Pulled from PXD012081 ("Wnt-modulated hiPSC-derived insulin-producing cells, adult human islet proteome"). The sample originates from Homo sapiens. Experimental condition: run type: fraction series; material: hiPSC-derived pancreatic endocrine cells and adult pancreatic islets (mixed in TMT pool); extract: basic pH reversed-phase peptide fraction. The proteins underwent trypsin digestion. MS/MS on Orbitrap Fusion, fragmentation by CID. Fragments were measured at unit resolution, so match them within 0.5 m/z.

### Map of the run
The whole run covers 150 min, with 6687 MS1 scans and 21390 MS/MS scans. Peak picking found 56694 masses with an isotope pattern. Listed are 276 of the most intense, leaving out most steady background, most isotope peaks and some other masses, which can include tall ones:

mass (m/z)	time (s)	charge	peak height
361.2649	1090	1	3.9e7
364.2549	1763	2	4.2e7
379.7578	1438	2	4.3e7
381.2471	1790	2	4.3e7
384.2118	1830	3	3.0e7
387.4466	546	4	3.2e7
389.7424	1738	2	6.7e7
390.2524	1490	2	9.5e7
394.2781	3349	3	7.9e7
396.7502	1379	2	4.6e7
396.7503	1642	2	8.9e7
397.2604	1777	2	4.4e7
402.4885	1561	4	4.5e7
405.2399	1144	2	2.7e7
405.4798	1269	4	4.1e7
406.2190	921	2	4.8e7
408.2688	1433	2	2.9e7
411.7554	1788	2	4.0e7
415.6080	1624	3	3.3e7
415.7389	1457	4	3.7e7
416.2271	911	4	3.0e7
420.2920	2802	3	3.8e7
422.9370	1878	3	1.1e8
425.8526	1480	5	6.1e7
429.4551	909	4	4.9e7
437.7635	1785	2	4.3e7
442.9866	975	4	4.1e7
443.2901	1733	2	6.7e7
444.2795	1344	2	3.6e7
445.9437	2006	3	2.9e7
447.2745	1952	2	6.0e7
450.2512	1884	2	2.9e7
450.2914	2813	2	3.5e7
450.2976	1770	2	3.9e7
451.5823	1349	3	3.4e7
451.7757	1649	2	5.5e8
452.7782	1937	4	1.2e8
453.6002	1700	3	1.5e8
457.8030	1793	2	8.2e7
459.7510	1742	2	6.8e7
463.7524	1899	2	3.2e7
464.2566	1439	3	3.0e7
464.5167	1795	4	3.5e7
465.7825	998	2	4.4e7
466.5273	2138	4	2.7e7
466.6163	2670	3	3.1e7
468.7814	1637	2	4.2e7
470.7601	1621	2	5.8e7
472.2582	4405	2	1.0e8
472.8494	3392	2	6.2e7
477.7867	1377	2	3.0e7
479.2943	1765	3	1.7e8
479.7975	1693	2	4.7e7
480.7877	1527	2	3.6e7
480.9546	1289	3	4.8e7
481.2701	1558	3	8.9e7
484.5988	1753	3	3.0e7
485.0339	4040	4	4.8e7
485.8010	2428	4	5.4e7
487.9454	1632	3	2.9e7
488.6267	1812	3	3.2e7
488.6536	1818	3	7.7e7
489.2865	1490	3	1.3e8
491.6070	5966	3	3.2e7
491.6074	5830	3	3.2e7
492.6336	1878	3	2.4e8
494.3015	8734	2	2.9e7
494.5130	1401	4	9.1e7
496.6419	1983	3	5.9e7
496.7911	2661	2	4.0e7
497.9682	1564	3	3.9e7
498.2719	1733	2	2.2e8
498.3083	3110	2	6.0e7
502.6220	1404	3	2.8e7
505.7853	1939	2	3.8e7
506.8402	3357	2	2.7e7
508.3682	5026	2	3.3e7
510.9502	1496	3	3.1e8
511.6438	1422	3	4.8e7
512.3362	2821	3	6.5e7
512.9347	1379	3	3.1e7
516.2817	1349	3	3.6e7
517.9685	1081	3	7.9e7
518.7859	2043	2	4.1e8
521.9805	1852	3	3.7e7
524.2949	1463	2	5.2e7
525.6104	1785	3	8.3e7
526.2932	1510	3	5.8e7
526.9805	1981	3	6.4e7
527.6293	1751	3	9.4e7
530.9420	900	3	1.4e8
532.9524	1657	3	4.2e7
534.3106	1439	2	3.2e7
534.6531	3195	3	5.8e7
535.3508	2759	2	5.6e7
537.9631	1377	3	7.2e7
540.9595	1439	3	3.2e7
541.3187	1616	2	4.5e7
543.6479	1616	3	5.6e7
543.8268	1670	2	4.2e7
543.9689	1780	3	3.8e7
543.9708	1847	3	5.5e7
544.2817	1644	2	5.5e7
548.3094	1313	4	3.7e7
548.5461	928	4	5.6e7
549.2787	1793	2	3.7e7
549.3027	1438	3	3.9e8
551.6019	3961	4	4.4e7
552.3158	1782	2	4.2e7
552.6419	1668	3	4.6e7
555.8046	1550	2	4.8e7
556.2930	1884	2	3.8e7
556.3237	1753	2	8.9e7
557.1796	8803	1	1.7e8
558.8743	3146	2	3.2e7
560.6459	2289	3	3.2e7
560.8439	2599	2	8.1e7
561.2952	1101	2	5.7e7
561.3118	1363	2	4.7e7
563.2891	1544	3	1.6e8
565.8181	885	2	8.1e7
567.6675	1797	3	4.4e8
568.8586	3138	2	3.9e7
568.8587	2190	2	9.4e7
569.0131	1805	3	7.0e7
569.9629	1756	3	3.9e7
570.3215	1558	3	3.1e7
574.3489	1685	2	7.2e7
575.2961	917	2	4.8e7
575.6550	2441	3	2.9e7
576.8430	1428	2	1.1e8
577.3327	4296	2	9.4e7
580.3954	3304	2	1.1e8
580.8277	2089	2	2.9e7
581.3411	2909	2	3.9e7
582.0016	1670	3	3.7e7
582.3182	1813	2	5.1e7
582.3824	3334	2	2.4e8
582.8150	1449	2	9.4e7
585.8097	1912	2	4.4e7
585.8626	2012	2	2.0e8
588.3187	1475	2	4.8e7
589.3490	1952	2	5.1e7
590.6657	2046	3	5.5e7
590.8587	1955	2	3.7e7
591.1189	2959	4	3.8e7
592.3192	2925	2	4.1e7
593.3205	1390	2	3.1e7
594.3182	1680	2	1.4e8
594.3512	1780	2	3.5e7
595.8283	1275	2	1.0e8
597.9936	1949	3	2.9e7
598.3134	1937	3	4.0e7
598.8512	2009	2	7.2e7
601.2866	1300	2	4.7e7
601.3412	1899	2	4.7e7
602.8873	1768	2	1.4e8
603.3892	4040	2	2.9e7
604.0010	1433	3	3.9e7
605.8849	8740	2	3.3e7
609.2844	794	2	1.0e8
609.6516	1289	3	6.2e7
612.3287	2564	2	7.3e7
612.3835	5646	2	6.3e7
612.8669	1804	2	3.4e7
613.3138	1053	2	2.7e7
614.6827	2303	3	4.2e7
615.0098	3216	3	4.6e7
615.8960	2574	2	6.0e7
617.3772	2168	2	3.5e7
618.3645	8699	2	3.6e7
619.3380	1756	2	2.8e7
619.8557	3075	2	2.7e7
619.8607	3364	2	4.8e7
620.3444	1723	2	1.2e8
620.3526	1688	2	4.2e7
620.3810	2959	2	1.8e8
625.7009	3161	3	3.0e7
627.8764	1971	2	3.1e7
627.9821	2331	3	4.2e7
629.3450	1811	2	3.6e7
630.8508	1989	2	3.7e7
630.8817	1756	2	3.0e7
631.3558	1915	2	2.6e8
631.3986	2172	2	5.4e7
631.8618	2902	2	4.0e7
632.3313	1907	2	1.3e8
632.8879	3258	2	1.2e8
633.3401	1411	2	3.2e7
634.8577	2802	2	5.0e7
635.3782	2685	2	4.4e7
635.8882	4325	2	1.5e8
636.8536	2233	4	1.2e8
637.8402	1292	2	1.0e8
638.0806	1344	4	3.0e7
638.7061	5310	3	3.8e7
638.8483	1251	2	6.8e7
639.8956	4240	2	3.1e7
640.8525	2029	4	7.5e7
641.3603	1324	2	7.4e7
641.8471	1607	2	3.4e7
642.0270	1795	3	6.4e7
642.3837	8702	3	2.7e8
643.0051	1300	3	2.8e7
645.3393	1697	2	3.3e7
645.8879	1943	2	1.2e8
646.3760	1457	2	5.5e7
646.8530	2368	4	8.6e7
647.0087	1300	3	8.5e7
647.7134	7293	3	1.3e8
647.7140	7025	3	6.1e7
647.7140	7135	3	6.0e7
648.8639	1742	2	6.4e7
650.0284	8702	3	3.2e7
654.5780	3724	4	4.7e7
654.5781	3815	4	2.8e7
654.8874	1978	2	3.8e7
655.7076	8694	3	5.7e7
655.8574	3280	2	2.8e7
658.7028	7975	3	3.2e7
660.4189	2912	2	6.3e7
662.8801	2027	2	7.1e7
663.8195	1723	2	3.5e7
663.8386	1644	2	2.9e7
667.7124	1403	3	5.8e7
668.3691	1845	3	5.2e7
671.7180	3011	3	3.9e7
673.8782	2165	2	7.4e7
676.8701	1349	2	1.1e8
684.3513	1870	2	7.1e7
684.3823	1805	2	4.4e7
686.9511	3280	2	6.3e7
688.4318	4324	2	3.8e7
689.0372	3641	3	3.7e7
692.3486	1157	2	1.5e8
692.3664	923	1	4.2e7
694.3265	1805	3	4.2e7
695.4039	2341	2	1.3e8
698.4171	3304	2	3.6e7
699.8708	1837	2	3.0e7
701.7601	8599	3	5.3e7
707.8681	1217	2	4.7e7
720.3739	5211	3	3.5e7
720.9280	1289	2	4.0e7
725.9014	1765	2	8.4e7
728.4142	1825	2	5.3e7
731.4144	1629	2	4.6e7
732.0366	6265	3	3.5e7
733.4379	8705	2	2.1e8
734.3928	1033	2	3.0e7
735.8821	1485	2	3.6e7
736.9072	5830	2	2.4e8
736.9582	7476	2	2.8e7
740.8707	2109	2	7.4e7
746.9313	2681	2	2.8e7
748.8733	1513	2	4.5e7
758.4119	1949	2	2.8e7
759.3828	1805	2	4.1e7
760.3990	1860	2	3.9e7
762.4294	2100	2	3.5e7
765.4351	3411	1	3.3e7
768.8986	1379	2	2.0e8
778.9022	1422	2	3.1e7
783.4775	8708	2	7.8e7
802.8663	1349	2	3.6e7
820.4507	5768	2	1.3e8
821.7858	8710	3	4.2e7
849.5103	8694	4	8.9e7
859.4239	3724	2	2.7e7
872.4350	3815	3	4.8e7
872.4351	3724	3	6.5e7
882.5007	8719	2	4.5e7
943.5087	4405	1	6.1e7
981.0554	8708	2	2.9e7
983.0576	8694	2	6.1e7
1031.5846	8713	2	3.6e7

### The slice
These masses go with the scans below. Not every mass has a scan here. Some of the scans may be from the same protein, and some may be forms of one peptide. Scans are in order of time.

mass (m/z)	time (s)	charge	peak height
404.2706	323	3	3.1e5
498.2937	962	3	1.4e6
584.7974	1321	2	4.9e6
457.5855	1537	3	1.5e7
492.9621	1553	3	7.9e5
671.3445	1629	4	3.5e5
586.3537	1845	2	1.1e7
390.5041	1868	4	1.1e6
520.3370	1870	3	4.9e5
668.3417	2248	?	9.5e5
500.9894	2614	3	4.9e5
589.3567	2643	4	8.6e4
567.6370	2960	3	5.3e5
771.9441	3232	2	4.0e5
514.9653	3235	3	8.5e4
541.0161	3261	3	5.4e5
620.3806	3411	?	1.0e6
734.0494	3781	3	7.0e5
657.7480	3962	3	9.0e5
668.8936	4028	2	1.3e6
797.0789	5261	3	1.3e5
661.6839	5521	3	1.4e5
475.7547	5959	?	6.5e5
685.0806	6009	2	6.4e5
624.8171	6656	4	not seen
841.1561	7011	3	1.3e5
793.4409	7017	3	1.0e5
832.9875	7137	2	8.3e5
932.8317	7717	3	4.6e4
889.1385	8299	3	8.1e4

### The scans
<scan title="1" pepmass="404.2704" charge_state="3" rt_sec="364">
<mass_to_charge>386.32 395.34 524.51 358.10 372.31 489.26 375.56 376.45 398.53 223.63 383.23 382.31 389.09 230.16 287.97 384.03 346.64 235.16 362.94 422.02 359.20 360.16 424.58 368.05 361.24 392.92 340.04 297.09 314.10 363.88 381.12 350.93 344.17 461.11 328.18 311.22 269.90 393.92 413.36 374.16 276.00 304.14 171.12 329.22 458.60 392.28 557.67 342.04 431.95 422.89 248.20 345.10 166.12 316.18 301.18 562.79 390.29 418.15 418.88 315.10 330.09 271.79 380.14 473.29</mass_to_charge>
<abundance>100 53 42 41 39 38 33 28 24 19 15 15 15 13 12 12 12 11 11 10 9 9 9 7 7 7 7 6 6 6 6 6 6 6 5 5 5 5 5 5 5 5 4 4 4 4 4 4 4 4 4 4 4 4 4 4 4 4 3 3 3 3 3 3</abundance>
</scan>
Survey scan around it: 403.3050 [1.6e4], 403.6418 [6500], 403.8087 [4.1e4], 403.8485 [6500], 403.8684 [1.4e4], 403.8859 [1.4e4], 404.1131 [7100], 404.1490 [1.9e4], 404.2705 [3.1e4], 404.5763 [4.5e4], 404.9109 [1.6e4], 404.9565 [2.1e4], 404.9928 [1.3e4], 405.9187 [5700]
Ions assigned: nothing assigned
Sequences that fit: no reliable match

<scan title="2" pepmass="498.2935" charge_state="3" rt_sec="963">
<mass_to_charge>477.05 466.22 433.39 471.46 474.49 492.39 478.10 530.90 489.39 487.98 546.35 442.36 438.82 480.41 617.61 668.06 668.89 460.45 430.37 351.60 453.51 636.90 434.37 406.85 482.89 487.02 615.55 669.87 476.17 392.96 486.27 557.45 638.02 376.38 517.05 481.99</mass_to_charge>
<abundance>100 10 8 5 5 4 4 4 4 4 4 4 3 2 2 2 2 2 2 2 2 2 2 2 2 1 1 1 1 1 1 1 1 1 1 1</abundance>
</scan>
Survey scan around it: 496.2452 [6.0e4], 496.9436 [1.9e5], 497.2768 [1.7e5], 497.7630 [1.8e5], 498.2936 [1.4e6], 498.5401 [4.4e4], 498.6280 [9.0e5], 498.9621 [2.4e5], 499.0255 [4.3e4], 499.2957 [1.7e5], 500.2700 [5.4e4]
Ions assigned:
433.39  y_2 +GK[+229.1629]
546.35  y_3 +L
617.61  y_4 +A
438.82  b_6^2+
530.90  b_8^2+ +AL
466.22  b_7-NH3^2+
434.37  y_2 M+1
Sequences that fit:
* [+229.1629]-RAASNM[+15.9949]ALGK[+229.1629] - 0.99
From: Serine/threonine-protein phosphatase 5 (PPP5C, P53041)

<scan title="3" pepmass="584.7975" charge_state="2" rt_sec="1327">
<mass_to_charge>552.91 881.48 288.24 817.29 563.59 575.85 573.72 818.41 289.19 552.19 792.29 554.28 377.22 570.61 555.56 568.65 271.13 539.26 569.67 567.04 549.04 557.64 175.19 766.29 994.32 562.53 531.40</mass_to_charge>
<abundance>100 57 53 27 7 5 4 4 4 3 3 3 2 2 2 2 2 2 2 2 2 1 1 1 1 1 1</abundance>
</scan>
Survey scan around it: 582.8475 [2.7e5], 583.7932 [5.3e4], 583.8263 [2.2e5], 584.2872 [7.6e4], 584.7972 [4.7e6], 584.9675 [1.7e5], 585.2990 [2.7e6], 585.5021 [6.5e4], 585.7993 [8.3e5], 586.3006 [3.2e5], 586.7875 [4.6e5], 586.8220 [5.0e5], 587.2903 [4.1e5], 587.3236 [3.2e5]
Ions assigned:
175.19  y_1 +R
288.24  y_2 +I
792.29  y_6
377.22  b_1 +[+229.1629]-M[+15.9949]
766.29  b_4 +PYE
881.48  b_5 +D
575.85  precursor-H2O^2+
Sequences that fit:
* [+229.1629]-M[+15.9949]PYEDIR - 0.98
From: Protein diaphanous homolog 2 (DIAPH2, O60879)

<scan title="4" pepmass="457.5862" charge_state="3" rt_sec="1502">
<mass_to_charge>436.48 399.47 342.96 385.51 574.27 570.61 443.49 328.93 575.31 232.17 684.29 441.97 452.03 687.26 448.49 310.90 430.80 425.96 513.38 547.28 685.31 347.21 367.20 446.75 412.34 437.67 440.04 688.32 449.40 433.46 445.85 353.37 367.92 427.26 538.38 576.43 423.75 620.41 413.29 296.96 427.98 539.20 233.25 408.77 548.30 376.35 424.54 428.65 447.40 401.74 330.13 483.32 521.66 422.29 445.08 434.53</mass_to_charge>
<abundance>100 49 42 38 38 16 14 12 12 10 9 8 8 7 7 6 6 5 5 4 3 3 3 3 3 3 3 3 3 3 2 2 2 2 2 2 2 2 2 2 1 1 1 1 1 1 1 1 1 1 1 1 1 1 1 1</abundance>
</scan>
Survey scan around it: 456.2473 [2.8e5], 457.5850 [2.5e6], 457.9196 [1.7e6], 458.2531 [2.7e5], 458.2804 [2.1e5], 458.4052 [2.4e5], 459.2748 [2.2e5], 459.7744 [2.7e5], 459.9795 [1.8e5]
Ions assigned:
232.17  y_2 +GR
347.21  y_3 +N[+0.9840]
574.27  y_5 +LN
687.26  y_6 +I
547.28  b_3 +[+229.1629]-VAM[+15.9949]
684.29  b_4 +H
342.96  b_4^2+
399.47  b_5^2+ +I
570.61  b_8^2+ +LNN[+0.9840]
328.93  b_1 or y_3-H2O
548.30  b_3 M+1
575.31  y_5 M+1
685.31  b_4 M+1
688.32  y_6 M+1
Sequences that fit:
* [+229.1629]-VAM[+15.9949]HILNN[+0.9840]GR - 0.90
From: Very long-chain specific acyl-CoA dehydrogenase, mitochondrial (ACADVL, P49748)

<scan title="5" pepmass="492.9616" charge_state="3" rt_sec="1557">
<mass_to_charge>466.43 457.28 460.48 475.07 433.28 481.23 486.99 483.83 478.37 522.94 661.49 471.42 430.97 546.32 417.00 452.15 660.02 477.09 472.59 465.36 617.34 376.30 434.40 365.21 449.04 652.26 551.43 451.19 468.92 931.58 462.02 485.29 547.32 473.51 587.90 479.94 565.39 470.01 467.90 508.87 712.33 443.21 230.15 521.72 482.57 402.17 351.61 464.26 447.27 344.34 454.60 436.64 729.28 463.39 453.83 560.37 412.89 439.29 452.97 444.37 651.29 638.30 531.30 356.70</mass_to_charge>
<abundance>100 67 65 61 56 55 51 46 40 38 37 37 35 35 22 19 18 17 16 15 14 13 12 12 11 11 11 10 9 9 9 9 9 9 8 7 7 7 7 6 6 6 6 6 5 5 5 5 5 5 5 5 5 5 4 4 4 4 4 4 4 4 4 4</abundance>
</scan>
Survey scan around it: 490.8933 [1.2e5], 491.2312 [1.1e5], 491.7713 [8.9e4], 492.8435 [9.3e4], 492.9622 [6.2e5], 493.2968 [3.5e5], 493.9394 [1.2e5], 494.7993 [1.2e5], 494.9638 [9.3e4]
Relative to scan 2, the neutral mass is about 16.00 Da lighter. The peaks in common include scan 2's y_2, y_3 and y_4. Moved by the same mass, divided by the ion's charge: scan 2's b_6^2+ to 430.97, b_8^2+ to 522.94.
Ions assigned:
376.30  y_1 +K[+229.1629]
433.28  y_2 +G
546.32  y_3 +L
617.34  y_4 +A
475.07  y_7^2+ +SNM
457.28  b_2 +[+229.1629]-RA
729.28  b_5 +ASN
365.21  b_5^2+
430.97  b_6^2+ +M
931.58  b_7 +A
466.43  b_7^2+
522.94  b_8^2+ +L
551.43  b_9^2+ +G
439.29  b_2-H2O
712.33  b_5-NH3
486.99  precursor-H2O^3+
434.40  y_2 M+1
547.32  y_3 M+1
Sequences that fit:
* [+229.1629]-RAASNMALGK[+229.1629] - 0.99
From: Serine/threonine-protein phosphatase 5 (PPP5C, P53041)

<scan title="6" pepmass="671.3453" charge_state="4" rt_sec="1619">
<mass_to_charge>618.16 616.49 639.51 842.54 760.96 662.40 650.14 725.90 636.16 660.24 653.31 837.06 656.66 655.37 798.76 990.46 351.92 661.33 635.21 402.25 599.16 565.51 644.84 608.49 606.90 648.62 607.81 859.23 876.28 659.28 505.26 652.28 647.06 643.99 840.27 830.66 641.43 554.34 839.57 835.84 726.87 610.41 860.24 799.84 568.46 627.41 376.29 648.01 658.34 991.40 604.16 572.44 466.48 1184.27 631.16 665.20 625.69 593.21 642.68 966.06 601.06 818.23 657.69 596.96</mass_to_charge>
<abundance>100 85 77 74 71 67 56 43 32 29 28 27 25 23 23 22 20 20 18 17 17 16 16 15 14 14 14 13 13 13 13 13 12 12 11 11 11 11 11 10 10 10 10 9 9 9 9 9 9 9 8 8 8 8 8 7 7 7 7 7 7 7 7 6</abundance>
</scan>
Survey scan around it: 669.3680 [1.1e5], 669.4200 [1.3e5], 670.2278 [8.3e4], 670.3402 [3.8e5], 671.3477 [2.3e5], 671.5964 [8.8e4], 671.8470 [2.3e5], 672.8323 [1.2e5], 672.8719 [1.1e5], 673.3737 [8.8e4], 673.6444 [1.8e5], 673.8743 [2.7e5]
Ions assigned:
402.25  y_3 +NIR
859.23  y_8
616.49  y_11^2+ +SRE
876.28  y_16^2+
990.46  y_18^2+ +TQ
351.92  b_2^2+ +[+229.1629]-K[+229.1629]D
466.48  b_4^2+ +TQ
568.46  b_6^2+ +GF
596.96  b_7^2+ +G
725.90  b_9^2+ +EE
658.34  y_6-NH3
565.51  y_15^3+ or b_11^3+
Sequences that fit:
* [+229.1629]-K[+229.1629]DTQGFGEESREPSTGDNIR via the M+1 peak - 0.99
From: Small integral membrane protein 7 (SMIM7, Q9BQ49)

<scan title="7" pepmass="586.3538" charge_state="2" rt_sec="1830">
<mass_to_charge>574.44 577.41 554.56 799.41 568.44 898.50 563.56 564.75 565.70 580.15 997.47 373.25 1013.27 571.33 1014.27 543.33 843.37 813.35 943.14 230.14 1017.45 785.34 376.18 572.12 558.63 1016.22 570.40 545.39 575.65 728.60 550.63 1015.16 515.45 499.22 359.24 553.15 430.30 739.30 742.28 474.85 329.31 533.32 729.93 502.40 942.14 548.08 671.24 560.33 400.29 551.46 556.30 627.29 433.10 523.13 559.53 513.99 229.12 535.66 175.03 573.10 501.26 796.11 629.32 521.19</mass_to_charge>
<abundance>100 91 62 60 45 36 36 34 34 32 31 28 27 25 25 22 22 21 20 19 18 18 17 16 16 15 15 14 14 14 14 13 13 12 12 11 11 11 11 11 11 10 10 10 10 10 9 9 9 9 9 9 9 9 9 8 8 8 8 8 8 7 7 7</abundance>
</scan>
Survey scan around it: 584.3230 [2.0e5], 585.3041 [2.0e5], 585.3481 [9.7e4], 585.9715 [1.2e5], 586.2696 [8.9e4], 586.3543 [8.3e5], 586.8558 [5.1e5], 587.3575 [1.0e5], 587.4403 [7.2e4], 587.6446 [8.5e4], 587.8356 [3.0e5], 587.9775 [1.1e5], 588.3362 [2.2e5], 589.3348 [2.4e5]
Ions assigned:
175.03  y_1 +R
501.26  y_5
629.32  y_6 +Q
742.28  y_7 +I
813.35  y_8 +A
359.24  b_1 +[+229.1629]-E
430.30  b_2 +A
543.33  b_3 +I
671.24  b_4 +Q
785.34  b_6 +GG
898.50  b_7 +I
997.47  b_8 +V
515.45  a_3
577.41  precursor-H2O^2+
Sequences that fit:
* [+229.1629]-EAIQGGIVR - 0.95
From: Platelet endothelial cell adhesion molecule (PECAM1, P16284)

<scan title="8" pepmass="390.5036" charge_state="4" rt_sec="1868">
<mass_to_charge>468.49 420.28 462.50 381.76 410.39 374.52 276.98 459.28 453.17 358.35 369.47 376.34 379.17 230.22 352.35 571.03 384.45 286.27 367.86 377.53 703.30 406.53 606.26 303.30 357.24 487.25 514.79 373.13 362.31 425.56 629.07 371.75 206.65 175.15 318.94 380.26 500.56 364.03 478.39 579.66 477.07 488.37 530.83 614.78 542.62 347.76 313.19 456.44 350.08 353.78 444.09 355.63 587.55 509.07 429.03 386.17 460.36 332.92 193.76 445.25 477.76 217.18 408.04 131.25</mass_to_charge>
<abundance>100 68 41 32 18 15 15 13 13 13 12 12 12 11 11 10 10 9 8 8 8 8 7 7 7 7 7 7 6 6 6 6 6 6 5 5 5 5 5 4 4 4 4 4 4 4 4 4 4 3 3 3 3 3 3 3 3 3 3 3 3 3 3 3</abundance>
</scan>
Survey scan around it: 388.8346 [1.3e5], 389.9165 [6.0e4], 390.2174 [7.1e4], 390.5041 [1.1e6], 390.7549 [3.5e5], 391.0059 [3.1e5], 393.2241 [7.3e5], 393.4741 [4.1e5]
Ions assigned:
175.15  y_1 +R
459.28  y_4 +GVQ
230.22  y_4^2+
606.26  y_5 +F
703.30  y_6 +P
352.35  y_6^2+
462.50  b_8^3+
468.49  b_4-H2O^2+
358.35  a_1
460.36  y_4 M+1
Sequences that fit:
* [+229.1629]-RLK[+229.1629]PFGVQR - 0.95
From: Glyoxylate reductase/hydroxypyruvate reductase (GRHPR, Q9UBQ7)

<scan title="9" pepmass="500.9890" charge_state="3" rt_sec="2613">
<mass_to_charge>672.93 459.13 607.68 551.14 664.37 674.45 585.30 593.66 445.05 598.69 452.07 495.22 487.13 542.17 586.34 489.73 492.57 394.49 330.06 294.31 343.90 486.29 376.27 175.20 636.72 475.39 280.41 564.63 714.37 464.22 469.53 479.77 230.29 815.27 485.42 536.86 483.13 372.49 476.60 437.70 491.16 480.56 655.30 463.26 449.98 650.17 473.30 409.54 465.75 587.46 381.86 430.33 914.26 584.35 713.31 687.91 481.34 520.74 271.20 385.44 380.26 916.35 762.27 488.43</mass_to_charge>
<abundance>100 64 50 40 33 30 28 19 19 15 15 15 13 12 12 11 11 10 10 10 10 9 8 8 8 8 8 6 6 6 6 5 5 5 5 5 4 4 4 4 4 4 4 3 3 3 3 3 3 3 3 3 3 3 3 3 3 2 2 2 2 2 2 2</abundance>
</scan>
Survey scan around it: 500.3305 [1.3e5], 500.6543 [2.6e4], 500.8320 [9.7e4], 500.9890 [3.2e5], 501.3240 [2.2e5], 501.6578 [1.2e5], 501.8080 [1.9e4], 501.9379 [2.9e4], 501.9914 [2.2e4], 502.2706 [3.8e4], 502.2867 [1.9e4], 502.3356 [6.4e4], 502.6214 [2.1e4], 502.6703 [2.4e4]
Ions assigned:
175.20  y_1 +R
488.43  y_4 +SIL
585.30  y_5 +P
714.37  y_6 +E
294.31  b_1^2+ +[+229.1629]-K[+229.1629]
343.90  b_2^2+ +V
394.49  b_3^2+ +T
459.13  b_4^2+ +E
551.14  b_6^2+ +PS
607.68  b_7^2+ +I
664.37  b_8^2+ +L
271.20  y_2-NH3
495.22  precursor-H2O^3+
586.34  y_5 M+1
Sequences that fit:
* [+229.1629]-K[+229.1629]VTEPSILR - 0.99
From: Kinesin-like protein KIF1A (KIF1A, Q12756)

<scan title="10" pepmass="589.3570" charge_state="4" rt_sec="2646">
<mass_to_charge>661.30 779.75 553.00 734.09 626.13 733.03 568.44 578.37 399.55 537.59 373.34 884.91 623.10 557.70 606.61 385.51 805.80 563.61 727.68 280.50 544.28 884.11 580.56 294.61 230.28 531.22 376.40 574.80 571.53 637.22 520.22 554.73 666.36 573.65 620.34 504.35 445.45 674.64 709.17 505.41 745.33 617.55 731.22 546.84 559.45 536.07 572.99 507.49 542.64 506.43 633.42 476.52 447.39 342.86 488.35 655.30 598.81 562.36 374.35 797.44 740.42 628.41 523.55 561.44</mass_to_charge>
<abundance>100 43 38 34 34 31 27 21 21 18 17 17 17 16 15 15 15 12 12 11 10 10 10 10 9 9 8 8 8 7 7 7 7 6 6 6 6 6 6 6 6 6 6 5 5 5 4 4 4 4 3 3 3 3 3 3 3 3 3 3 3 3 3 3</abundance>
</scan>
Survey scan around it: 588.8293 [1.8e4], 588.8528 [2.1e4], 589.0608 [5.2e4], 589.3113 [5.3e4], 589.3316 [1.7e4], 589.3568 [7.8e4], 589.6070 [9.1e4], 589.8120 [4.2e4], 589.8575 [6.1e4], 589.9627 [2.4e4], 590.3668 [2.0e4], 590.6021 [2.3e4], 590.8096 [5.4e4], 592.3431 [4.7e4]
Ions assigned:
376.40  y_1 +K[+229.1629]
620.34  y_3 +DE
553.00  y_7^2+
779.75  y_11^2+
557.70  y_12^3+ +I
884.91  y_13^2+ +P
294.61  b_1^2+ +[+229.1629]-K[+229.1629]
797.44  b_3 +PI
399.55  b_3^2+
568.44  b_6^2+ +PLQ
626.13  b_7^2+ +D
740.42  b_9^2+ +QT
559.45  a_1
Sequences that fit:
* [+229.1629]-K[+229.1629]PIPLQDQTVRDEK[+229.1629] - 0.99
From: G patch domain-containing protein 1 (GPATCH1, Q9BRR8)

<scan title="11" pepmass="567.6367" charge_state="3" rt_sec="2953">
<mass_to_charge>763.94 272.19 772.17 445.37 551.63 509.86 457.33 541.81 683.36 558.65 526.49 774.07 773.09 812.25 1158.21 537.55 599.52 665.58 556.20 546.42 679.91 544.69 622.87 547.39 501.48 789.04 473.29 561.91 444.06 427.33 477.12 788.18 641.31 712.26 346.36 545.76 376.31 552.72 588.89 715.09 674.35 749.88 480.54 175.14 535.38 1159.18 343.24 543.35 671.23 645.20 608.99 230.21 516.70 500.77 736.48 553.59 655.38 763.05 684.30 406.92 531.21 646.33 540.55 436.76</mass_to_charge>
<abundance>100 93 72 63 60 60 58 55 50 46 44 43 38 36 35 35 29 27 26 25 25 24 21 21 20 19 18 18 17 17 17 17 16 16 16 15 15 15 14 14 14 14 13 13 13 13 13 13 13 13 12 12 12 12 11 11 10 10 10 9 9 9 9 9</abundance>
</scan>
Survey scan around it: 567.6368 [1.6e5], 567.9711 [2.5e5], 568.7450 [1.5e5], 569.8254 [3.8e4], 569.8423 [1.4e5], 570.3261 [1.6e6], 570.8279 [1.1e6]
Ions assigned:
175.14  y_1 +R
444.06  y_3 +LR
543.35  y_4 +V
272.19  y_4^2+
445.37  y_7^2+ +C[+57.0215]AD
509.86  y_8^2+ +E
622.87  y_10^2+ +PE
679.91  y_11^2+ +N
343.24  b_1 +[+229.1629]-L
457.33  b_2 +N
683.36  b_4 +PE
812.25  b_5 +E
1158.21  b_8 +C[+57.0215]AD
763.94  b_11^2+ +VLR
641.31  y_5-NH3
561.91  precursor-H2O^3+
684.30  b_4 M+1
1159.18  b_8 M+1
Sequences that fit:
* [+229.1629]-LNPEEC[+57.0215]ADVLRR - 0.99
From: WD repeat-containing protein 11 (WDR11, Q9BZH6)

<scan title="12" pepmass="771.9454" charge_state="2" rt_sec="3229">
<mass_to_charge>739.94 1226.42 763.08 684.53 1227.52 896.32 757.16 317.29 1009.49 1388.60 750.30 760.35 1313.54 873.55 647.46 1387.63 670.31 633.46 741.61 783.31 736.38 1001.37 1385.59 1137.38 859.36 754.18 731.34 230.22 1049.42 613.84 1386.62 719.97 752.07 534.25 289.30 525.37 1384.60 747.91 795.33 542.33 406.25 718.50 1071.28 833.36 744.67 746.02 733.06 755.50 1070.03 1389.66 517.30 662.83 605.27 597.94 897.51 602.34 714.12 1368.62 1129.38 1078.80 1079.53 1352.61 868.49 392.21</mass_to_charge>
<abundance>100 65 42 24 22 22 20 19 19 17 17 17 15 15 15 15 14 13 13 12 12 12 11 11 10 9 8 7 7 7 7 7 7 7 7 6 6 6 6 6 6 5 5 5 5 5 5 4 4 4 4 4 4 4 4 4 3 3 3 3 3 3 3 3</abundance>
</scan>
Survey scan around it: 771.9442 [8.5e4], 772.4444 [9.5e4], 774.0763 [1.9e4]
Ions assigned:
406.25  y_4
534.25  y_5 +Q
647.46  y_6 +L
760.35  y_7 +L
873.55  y_8 +L
1001.37  y_9 +Q
1129.38  y_10 +Q
1226.42  y_11 +P
613.84  y_11^2+
317.29  b_1 +[+229.1629]-S
542.33  b_3 +PQ
670.31  b_4 +Q
783.31  b_5 +L
896.32  b_6 +L
1009.49  b_7 +L
1137.38  b_8 +Q
1368.62  b_11 +GSS
755.50  a_5
868.49  a_6
763.08  precursor-H2O^2+
897.51  b_6 M+1
1227.52  y_11 M+1
Sequences that fit:
* [+229.1629]-SPQQLLLQGSSR - 0.99
From: Protein unc-13 homolog B (UNC13B, O14795)

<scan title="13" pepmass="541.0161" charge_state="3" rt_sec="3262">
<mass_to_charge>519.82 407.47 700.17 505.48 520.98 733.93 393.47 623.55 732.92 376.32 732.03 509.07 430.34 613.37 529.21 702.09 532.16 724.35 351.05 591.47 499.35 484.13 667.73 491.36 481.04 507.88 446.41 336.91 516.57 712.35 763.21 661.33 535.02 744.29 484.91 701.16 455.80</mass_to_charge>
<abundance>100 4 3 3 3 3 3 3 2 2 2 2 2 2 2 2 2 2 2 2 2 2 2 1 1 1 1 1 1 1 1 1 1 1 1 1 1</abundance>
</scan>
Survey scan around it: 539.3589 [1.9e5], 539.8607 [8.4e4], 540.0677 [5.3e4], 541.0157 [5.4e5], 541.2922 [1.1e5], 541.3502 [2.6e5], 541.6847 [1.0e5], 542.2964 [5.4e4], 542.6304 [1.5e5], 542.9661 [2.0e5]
Ions assigned:
376.32  y_1 +K[+229.1629]
407.47  b_3^2+ +[+229.1629]-K[+229.1629]II
623.55  b_7^2+
Sequences that fit:
* [+229.1629]-K[+229.1629]IIM[+15.9949]GLDK[+229.1629] - 0.90
From: Nuclear cap-binding protein subunit 2 (NCBP2, P52298)

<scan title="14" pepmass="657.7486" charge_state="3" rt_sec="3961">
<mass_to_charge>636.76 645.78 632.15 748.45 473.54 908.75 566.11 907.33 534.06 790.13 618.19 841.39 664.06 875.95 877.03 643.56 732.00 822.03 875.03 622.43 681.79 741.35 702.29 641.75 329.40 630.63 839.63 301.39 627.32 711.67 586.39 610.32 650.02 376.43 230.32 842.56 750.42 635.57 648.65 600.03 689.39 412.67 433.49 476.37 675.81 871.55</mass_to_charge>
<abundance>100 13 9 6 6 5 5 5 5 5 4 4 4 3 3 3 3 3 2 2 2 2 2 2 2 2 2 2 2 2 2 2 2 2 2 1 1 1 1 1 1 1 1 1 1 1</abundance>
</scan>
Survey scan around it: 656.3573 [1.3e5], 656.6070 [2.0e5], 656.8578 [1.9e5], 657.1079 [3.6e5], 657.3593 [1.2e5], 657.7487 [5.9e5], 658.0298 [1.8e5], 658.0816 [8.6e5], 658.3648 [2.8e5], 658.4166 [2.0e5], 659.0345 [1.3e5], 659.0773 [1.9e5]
Ions assigned:
645.78  y_4
643.56  y_8^2+
822.03  y_11^2+ +M[+15.9949]PL
566.11  b_6^2+
664.06  b_8^2+ +PV
Sequences that fit:
* [+229.1629]-VM[+15.9949]PLSK[+229.1629]PVPATK[+229.1629] - 0.99
From: Kinesin-like protein KIF1A (KIF1A, Q12756)

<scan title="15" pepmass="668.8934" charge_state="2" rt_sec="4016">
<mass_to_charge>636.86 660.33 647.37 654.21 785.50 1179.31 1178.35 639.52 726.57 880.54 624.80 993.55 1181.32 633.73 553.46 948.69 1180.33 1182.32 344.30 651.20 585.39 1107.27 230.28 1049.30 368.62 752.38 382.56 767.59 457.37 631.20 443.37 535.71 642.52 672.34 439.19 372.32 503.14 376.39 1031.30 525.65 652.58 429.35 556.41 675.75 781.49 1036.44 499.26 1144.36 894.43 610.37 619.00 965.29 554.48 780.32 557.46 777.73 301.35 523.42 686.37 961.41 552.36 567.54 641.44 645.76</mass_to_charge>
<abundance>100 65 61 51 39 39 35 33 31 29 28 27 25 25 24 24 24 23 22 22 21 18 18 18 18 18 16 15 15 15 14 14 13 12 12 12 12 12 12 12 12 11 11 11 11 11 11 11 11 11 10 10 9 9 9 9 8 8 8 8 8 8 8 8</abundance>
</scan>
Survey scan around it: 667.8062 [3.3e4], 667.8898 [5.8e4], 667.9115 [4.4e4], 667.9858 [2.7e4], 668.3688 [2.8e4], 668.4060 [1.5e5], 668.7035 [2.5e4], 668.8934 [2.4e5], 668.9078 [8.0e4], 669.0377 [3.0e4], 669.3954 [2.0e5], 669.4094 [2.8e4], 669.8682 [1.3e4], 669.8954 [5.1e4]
Ions assigned:
552.36  y_4
752.38  y_6 +SI
880.54  y_7 +Q
993.55  y_8 +I
344.30  b_1 +[+229.1629]-N
457.37  b_2 +I
585.39  b_3 +Q
672.34  b_4 +S
785.50  b_5 +I
948.69  b_6 +Y
767.59  b_5-H2O
429.35  a_2
660.33  precursor-H2O^2+
Sequences that fit:
* [+229.1629]-NIQSIYTIR - 0.99
From: Focadhesin (FOCAD, Q5VW36)

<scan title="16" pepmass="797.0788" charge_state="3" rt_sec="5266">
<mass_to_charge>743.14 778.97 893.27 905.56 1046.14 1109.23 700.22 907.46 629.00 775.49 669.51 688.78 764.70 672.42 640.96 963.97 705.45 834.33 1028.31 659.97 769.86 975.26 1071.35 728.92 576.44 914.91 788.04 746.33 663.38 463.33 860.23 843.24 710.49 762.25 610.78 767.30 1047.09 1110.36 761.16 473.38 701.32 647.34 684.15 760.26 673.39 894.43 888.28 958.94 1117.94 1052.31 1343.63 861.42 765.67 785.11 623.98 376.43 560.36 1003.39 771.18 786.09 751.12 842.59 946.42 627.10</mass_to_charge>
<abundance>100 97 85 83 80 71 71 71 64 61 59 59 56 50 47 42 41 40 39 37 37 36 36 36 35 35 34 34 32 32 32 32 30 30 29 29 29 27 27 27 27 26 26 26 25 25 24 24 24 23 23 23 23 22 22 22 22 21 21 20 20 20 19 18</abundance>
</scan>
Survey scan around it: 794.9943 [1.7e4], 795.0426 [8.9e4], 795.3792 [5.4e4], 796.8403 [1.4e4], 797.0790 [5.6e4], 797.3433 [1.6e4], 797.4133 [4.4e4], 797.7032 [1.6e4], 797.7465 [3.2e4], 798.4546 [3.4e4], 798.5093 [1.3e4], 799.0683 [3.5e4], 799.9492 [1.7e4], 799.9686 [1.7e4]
Ions assigned:
463.33  y_2 +SK[+229.1629]
576.44  y_3 +L
705.45  y_4 +E
834.33  y_5 +E
905.56  y_6 +A
1052.31  y_7 +F
1109.23  y_8 +G
623.98  y_9^2+ +H
1343.63  y_10 +P
672.42  y_10^2+
751.12  y_12^2+ +SA
647.34  b_4
760.26  b_5 +L
888.28  b_7 +GA
975.26  b_8 +S
640.96  b_11^2+ +APH
669.51  b_12^2+ +G
743.14  b_13^2+ +F
843.24  b_15^2+ +AE
907.46  b_16^2+ +E
963.97  b_17^2+ +L
1110.36  y_8 M+1
Sequences that fit:
* [+229.1629]-EGAC[+57.0215]LGASAPHGFAEELSK[+229.1629] - 0.99
From: Plexin-A3 (PLXNA3, P51805)

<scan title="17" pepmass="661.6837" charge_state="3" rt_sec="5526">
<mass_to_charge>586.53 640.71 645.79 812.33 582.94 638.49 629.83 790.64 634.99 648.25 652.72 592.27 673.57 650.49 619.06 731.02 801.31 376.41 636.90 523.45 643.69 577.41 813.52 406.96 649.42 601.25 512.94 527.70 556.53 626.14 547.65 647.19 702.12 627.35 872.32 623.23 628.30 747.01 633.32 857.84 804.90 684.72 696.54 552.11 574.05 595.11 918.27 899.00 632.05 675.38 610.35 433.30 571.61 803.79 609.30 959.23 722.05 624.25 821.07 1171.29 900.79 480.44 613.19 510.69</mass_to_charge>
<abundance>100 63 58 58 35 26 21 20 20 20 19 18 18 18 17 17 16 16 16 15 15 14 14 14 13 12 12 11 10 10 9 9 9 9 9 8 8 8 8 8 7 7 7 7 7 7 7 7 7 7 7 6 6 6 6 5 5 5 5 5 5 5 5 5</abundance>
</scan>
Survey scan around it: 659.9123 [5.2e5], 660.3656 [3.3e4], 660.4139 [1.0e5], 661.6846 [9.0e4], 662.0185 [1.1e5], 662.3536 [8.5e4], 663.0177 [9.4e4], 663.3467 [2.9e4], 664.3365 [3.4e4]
Ions assigned:
376.41  y_1 +K[+229.1629]
523.45  y_2 +F
638.49  y_3 +D
586.53  y_8^2+
650.49  y_9^2+ +Q
406.96  b_5^2+
512.94  b_7^2+ +PN[+0.9840]
556.53  b_8^2+ +S
592.27  b_9^2+ +A
673.57  b_10^2+ +Y
731.02  b_11^2+ +D
577.41  y_8-H2O^2+
582.94  b_9-H2O^2+
722.05  b_11-H2O^2+
Sequences that fit:
* [+229.1629]-HLFGQPN[+0.9840]SAYDFK[+229.1629] - 0.95
From: Structural maintenance of chromosomes protein 2 (SMC2, O95347)

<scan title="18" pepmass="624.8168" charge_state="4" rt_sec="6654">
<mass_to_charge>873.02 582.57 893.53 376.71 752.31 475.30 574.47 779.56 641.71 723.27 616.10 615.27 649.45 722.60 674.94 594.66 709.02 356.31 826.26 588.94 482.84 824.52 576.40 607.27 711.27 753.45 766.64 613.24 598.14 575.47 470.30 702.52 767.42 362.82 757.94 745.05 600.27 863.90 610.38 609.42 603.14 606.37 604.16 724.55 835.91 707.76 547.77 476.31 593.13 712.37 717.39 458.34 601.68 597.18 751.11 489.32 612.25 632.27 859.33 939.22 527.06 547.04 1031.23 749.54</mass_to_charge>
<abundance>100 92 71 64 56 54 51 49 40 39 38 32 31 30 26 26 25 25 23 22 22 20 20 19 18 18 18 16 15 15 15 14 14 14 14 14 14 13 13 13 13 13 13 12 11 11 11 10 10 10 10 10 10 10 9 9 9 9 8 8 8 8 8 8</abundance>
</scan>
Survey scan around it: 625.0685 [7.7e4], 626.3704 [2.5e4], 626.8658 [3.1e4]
Ions assigned:
475.30  y_4
574.47  y_5 +V
711.27  y_6 +H
356.31  y_6^2+
826.26  y_7 +D
600.27  y_10^2+ +FLL
702.52  y_12^2+ +FG
824.52  y_14^2+ +DE
873.02  y_15^2+ +P
582.57  y_15^3+
615.27  b_4
752.31  b_5 +H
376.71  b_5^2+
482.84  b_7^2+ +PD
649.45  b_10^2+ +EFG
723.27  b_11^2+ +F
779.56  b_12^2+ +L
835.91  b_13^2+ +L
893.53  b_14^2+ +D
641.71  b_15^3+ +H
597.18  b_4-H2O
476.31  y_4 M+1
575.47  y_5 M+1
712.37  y_6 M+1
753.45  b_5 M+1
Sequences that fit:
* [+229.1629]-AQGEHPDEFGFLLDHVQTAR - 0.99
From: Plexin-A3 (PLXNA3, P51805)

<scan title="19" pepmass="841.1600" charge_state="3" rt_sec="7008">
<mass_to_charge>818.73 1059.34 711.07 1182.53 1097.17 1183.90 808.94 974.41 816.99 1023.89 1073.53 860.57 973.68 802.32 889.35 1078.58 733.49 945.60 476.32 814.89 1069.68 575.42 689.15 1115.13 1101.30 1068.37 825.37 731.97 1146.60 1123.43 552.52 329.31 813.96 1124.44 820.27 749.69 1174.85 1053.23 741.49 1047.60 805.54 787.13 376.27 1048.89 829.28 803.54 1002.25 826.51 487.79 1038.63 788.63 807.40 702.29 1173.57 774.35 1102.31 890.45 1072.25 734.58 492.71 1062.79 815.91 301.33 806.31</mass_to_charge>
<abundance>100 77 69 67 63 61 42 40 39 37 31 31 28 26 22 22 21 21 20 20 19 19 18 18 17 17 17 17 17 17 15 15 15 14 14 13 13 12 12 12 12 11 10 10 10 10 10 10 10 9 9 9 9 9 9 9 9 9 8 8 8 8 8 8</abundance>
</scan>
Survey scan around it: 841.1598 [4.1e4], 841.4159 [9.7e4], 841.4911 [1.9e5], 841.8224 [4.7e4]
Ions assigned:
376.27  y_1 +K[+229.1629]
860.57  y_14^2+
974.41  y_16^2+ +NL
1097.17  y_18^2+ +M[+15.9949]V
731.97  y_18^3+
329.31  b_3 +TNL
476.32  b_4 +M[+15.9949]
575.42  b_5 +V
689.15  b_6 +N
802.32  b_7 +L
1069.68  b_10 +GIP
1182.53  b_11 +L
1073.53  b_20^2+
301.33  a_3
1023.89  y_17^2+ or b_19^2+
Sequences that fit:
* TNLM[+15.9949]VNLGIPLGDPLQPTRVK[+229.1629] - 0.80
From: Centromere protein C (CENPC, Q03188), if the peptide is right

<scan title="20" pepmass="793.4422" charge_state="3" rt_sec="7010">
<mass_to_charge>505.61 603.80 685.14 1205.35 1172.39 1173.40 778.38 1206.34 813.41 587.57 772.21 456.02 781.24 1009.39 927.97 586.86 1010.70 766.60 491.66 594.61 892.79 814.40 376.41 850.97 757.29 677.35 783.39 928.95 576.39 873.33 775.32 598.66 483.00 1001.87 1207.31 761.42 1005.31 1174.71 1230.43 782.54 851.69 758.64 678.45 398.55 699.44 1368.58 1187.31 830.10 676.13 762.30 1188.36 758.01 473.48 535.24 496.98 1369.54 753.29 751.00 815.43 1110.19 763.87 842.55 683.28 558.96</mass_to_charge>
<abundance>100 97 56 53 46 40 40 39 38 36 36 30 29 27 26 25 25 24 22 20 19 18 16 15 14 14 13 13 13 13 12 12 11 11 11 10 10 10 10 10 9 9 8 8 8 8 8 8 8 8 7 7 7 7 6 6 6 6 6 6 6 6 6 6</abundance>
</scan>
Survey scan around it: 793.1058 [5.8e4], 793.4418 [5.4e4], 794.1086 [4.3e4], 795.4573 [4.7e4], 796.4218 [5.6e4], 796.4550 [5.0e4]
Ions assigned:
376.41  y_1 +K[+229.1629]
576.39  y_3 +AE
677.35  y_4 +T
778.38  y_5 +T
1205.35  y_9
603.80  y_9^2+
1368.58  y_10 +Y
685.14  y_10^2+
783.39  y_12^2+ +PV
699.44  b_5
813.41  b_6 +N
1172.39  b_9 +PVY
586.86  b_9^2+
850.97  b_14^2+
1001.87  b_17^2+ +TAE
761.42  y_5-NH3
927.97  b_16-H2O^2+
814.40  b_6 M+1
1173.40  b_9 M+1
1206.34  y_9 M+1
1369.54  y_10 M+1
Sequences that fit:
* [+229.1629]-IAALTNPVYPSDQTTAEK[+229.1629] via the M+1 peak - 0.98
From: P2X purinoceptor 3 (P2RX3, P56373)

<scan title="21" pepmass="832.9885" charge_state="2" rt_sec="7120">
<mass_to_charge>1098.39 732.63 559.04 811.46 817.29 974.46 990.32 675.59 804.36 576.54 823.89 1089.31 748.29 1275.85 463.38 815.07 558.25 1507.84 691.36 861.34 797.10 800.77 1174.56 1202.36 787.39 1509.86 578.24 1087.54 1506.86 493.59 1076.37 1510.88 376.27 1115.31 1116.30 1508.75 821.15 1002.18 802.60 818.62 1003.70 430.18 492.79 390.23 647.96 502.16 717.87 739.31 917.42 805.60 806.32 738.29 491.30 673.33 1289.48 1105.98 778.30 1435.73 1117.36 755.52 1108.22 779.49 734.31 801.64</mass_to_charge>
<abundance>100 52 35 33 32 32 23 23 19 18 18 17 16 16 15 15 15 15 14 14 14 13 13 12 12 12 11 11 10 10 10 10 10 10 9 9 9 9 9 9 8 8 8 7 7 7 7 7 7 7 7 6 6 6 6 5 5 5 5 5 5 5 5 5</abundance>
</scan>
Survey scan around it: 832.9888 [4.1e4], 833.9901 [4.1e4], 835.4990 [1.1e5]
Ions assigned:
376.27  y_1 +K[+229.1629]
463.38  y_2 +S
804.36  y_5 +EVL
917.42  y_6 +I
974.46  y_7 +G
1087.54  y_8 +L
1174.56  y_9 +S
1275.85  y_10 +T
390.23  b_1 +[+229.1629]-C[+57.0215]
491.30  b_2 +T
578.24  b_3 +S
691.36  b_4 +L
748.29  b_5 +G
861.34  b_6 +I
990.32  b_7 +E
1089.31  b_8 +V
1202.36  b_9 +L
1289.48  b_10 +S
558.25  y_3-H2O
787.39  y_5-NH3
673.33  b_4-H2O
823.89  precursor-H2O^2+
Sequences that fit:
* [+229.1629]-C[+57.0215]TSLGIEVLSK[+229.1629] - 0.99
From: Glutathione hydrolase 7 (GGT7, Q9UJ14)

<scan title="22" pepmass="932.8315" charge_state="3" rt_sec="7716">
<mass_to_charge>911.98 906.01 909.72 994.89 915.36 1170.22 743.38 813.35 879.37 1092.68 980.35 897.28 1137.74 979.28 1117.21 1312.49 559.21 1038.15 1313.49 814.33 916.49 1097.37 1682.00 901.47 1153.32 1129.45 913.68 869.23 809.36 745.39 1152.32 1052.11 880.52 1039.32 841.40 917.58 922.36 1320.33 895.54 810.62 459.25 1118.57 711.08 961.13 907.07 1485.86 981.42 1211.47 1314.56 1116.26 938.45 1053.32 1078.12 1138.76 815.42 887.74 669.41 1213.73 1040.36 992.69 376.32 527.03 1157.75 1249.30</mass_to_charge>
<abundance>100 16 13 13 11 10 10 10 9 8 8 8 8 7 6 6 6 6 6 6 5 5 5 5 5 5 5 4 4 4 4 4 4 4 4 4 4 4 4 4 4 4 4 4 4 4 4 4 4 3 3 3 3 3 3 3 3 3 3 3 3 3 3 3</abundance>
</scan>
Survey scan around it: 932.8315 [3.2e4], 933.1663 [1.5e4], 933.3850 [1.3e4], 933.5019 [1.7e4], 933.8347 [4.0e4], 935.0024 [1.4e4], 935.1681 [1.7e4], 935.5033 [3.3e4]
Ions assigned:
376.32  y_1 +K[+229.1629]
809.36  y_5
922.36  y_6 +L
979.28  y_7 +G
743.38  y_12^2+
879.37  y_14^2+ +LC[+57.0215]
459.25  b_3 +[+229.1629]-AAS
669.41  b_5 +PL
813.35  b_7 +GS
1312.49  b_11
909.72  b_16^2+
994.89  b_18^2+ +GL
1038.15  b_19^2+ +S
1137.74  b_21^2+ +QA
814.33  b_7 M+1
1313.49  b_11 M+1
Sequences that fit:
* [+229.1629]-AASPLGSPELC[+57.0215]PSALHGLSQAM[+15.9949]K[+229.1629] - 0.99
From: Focadhesin (FOCAD, Q5VW36)

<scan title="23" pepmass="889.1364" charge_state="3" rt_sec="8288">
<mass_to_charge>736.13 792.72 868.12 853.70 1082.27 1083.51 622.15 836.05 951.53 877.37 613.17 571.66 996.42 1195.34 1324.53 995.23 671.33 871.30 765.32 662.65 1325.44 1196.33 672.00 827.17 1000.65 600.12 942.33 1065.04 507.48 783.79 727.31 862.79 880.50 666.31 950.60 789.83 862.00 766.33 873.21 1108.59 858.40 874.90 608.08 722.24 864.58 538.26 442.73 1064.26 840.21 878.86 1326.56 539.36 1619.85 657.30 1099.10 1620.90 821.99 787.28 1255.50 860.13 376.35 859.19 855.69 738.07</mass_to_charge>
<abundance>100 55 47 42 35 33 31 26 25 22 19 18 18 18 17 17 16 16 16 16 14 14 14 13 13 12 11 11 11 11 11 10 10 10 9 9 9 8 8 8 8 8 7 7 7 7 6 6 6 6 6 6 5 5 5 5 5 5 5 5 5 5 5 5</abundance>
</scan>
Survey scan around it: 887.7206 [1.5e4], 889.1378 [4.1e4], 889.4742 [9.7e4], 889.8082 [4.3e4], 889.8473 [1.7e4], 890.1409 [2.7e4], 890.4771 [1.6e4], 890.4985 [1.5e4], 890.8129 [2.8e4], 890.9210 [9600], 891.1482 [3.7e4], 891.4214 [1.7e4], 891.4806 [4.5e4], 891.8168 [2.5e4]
Ions assigned:
538.26  y_4
666.31  y_5 +Q
765.32  y_6 +V
995.23  y_8 +TE
1082.27  y_9 +S
1195.34  y_10 +L
1324.53  y_11 +E
662.65  y_11^2+
442.73  b_5^2+
507.48  b_6^2+ +E
622.15  b_8^2+ +QT
671.33  b_9^2+ +V
736.13  b_10^2+ +E
792.72  b_11^2+ +L
836.05  b_12^2+ +S
950.60  b_14^2+ +TE
1000.65  b_15^2+ +V
738.07  b_4-NH3
996.42  b_6-NH3
783.79  b_11-NH3^2+ or b_11-H2O^2+
877.37  b_13-H2O^2+ or y_7-NH3
942.33  b_14-NH3^2+ or b_14-H2O^2+
766.33  y_6 M+1
1196.33  y_10 M+1
1325.44  y_11 M+1
Sequences that fit:
* [+229.1629]-RQQLEEQTVELSTEVQSLYR - 0.99
From: DNA repair protein RAD50 (RAD50, Q92878)

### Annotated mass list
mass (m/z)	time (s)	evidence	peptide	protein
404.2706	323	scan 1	unknown	-
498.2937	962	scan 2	[+229.1629]-RAASNM[+15.9949]ALGK[+229.1629]	PPP5C
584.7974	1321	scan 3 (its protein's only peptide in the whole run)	[+229.1629]-M[+15.9949]PYEDIR	DIAPH2 (rests on one peptide)
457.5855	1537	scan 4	[+229.1629]-VAM[+15.9949]HILNN[+0.9840]GR	ACADVL
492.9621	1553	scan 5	[+229.1629]-RAASNMALGK[+229.1629]	PPP5C
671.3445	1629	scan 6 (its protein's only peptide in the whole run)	[+229.1629]-K[+229.1629]DTQGFGEESREPSTGDNIR via the M+1 peak	SMIM7 (rests on one peptide)
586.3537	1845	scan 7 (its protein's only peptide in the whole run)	[+229.1629]-EAIQGGIVR	PECAM1 (rests on one peptide)
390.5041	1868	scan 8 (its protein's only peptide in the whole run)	[+229.1629]-RLK[+229.1629]PFGVQR	GRHPR (rests on one peptide)
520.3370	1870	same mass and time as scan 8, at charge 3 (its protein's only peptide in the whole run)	[+229.1629]-RLK[+229.1629]PFGVQR	GRHPR (rests on one peptide)
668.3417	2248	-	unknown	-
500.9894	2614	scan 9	[+229.1629]-K[+229.1629]VTEPSILR	KIF1A
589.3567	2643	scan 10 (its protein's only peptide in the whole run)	[+229.1629]-K[+229.1629]PIPLQDQTVRDEK[+229.1629]	GPATCH1 (rests on one peptide)
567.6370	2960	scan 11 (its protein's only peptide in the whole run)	[+229.1629]-LNPEEC[+57.0215]ADVLRR	WDR11 (rests on one peptide)
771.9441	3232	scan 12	[+229.1629]-SPQQLLLQGSSR	UNC13B
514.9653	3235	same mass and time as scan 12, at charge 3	[+229.1629]-SPQQLLLQGSSR	UNC13B
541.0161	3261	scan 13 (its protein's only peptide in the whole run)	[+229.1629]-K[+229.1629]IIM[+15.9949]GLDK[+229.1629]	NCBP2 (rests on one peptide)
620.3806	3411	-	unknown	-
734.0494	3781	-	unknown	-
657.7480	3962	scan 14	[+229.1629]-VM[+15.9949]PLSK[+229.1629]PVPATK[+229.1629]	KIF1A
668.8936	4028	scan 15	[+229.1629]-NIQSIYTIR	FOCAD
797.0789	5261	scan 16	[+229.1629]-EGAC[+57.0215]LGASAPHGFAEELSK[+229.1629]	PLXNA3
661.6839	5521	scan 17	[+229.1629]-HLFGQPN[+0.9840]SAYDFK[+229.1629]	SMC2
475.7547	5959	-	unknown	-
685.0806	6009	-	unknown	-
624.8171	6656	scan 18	[+229.1629]-AQGEHPDEFGFLLDHVQTAR	PLXNA3
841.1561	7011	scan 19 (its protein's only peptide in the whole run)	TNLM[+15.9949]VNLGIPLGDPLQPTRVK[+229.1629] (uncertain)	CENPC, if the peptide is right (rests on one peptide)
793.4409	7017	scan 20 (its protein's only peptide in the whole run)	[+229.1629]-IAALTNPVYPSDQTTAEK[+229.1629] via the M+1 peak	P2RX3 (rests on one peptide)
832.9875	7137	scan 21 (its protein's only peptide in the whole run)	[+229.1629]-C[+57.0215]TSLGIEVLSK[+229.1629]	GGT7 (rests on one peptide)
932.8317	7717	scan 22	[+229.1629]-AASPLGSPELC[+57.0215]PSALHGLSQAM[+15.9949]K[+229.1629]	FOCAD
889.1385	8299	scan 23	[+229.1629]-RQQLEEQTVELSTEVQSLYR	RAD50

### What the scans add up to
- Scans 9 and 14: 2 peptides of Kinesin-like protein KIF1A (KIF1A, Q12756). These scans cover residues 571-579 and 1106-1117 of its 1690 residues.
- Scans 15 and 22: 2 peptides of Focadhesin (FOCAD, Q5VW36). These scans cover residues 123-131 and 1496-1518 of its 1801 residues.
- Scans 16 and 18: 2 peptides of Plexin-A3 (PLXNA3, P51805). These scans cover residues 520-538 and 1093-1112 of its 1871 residues.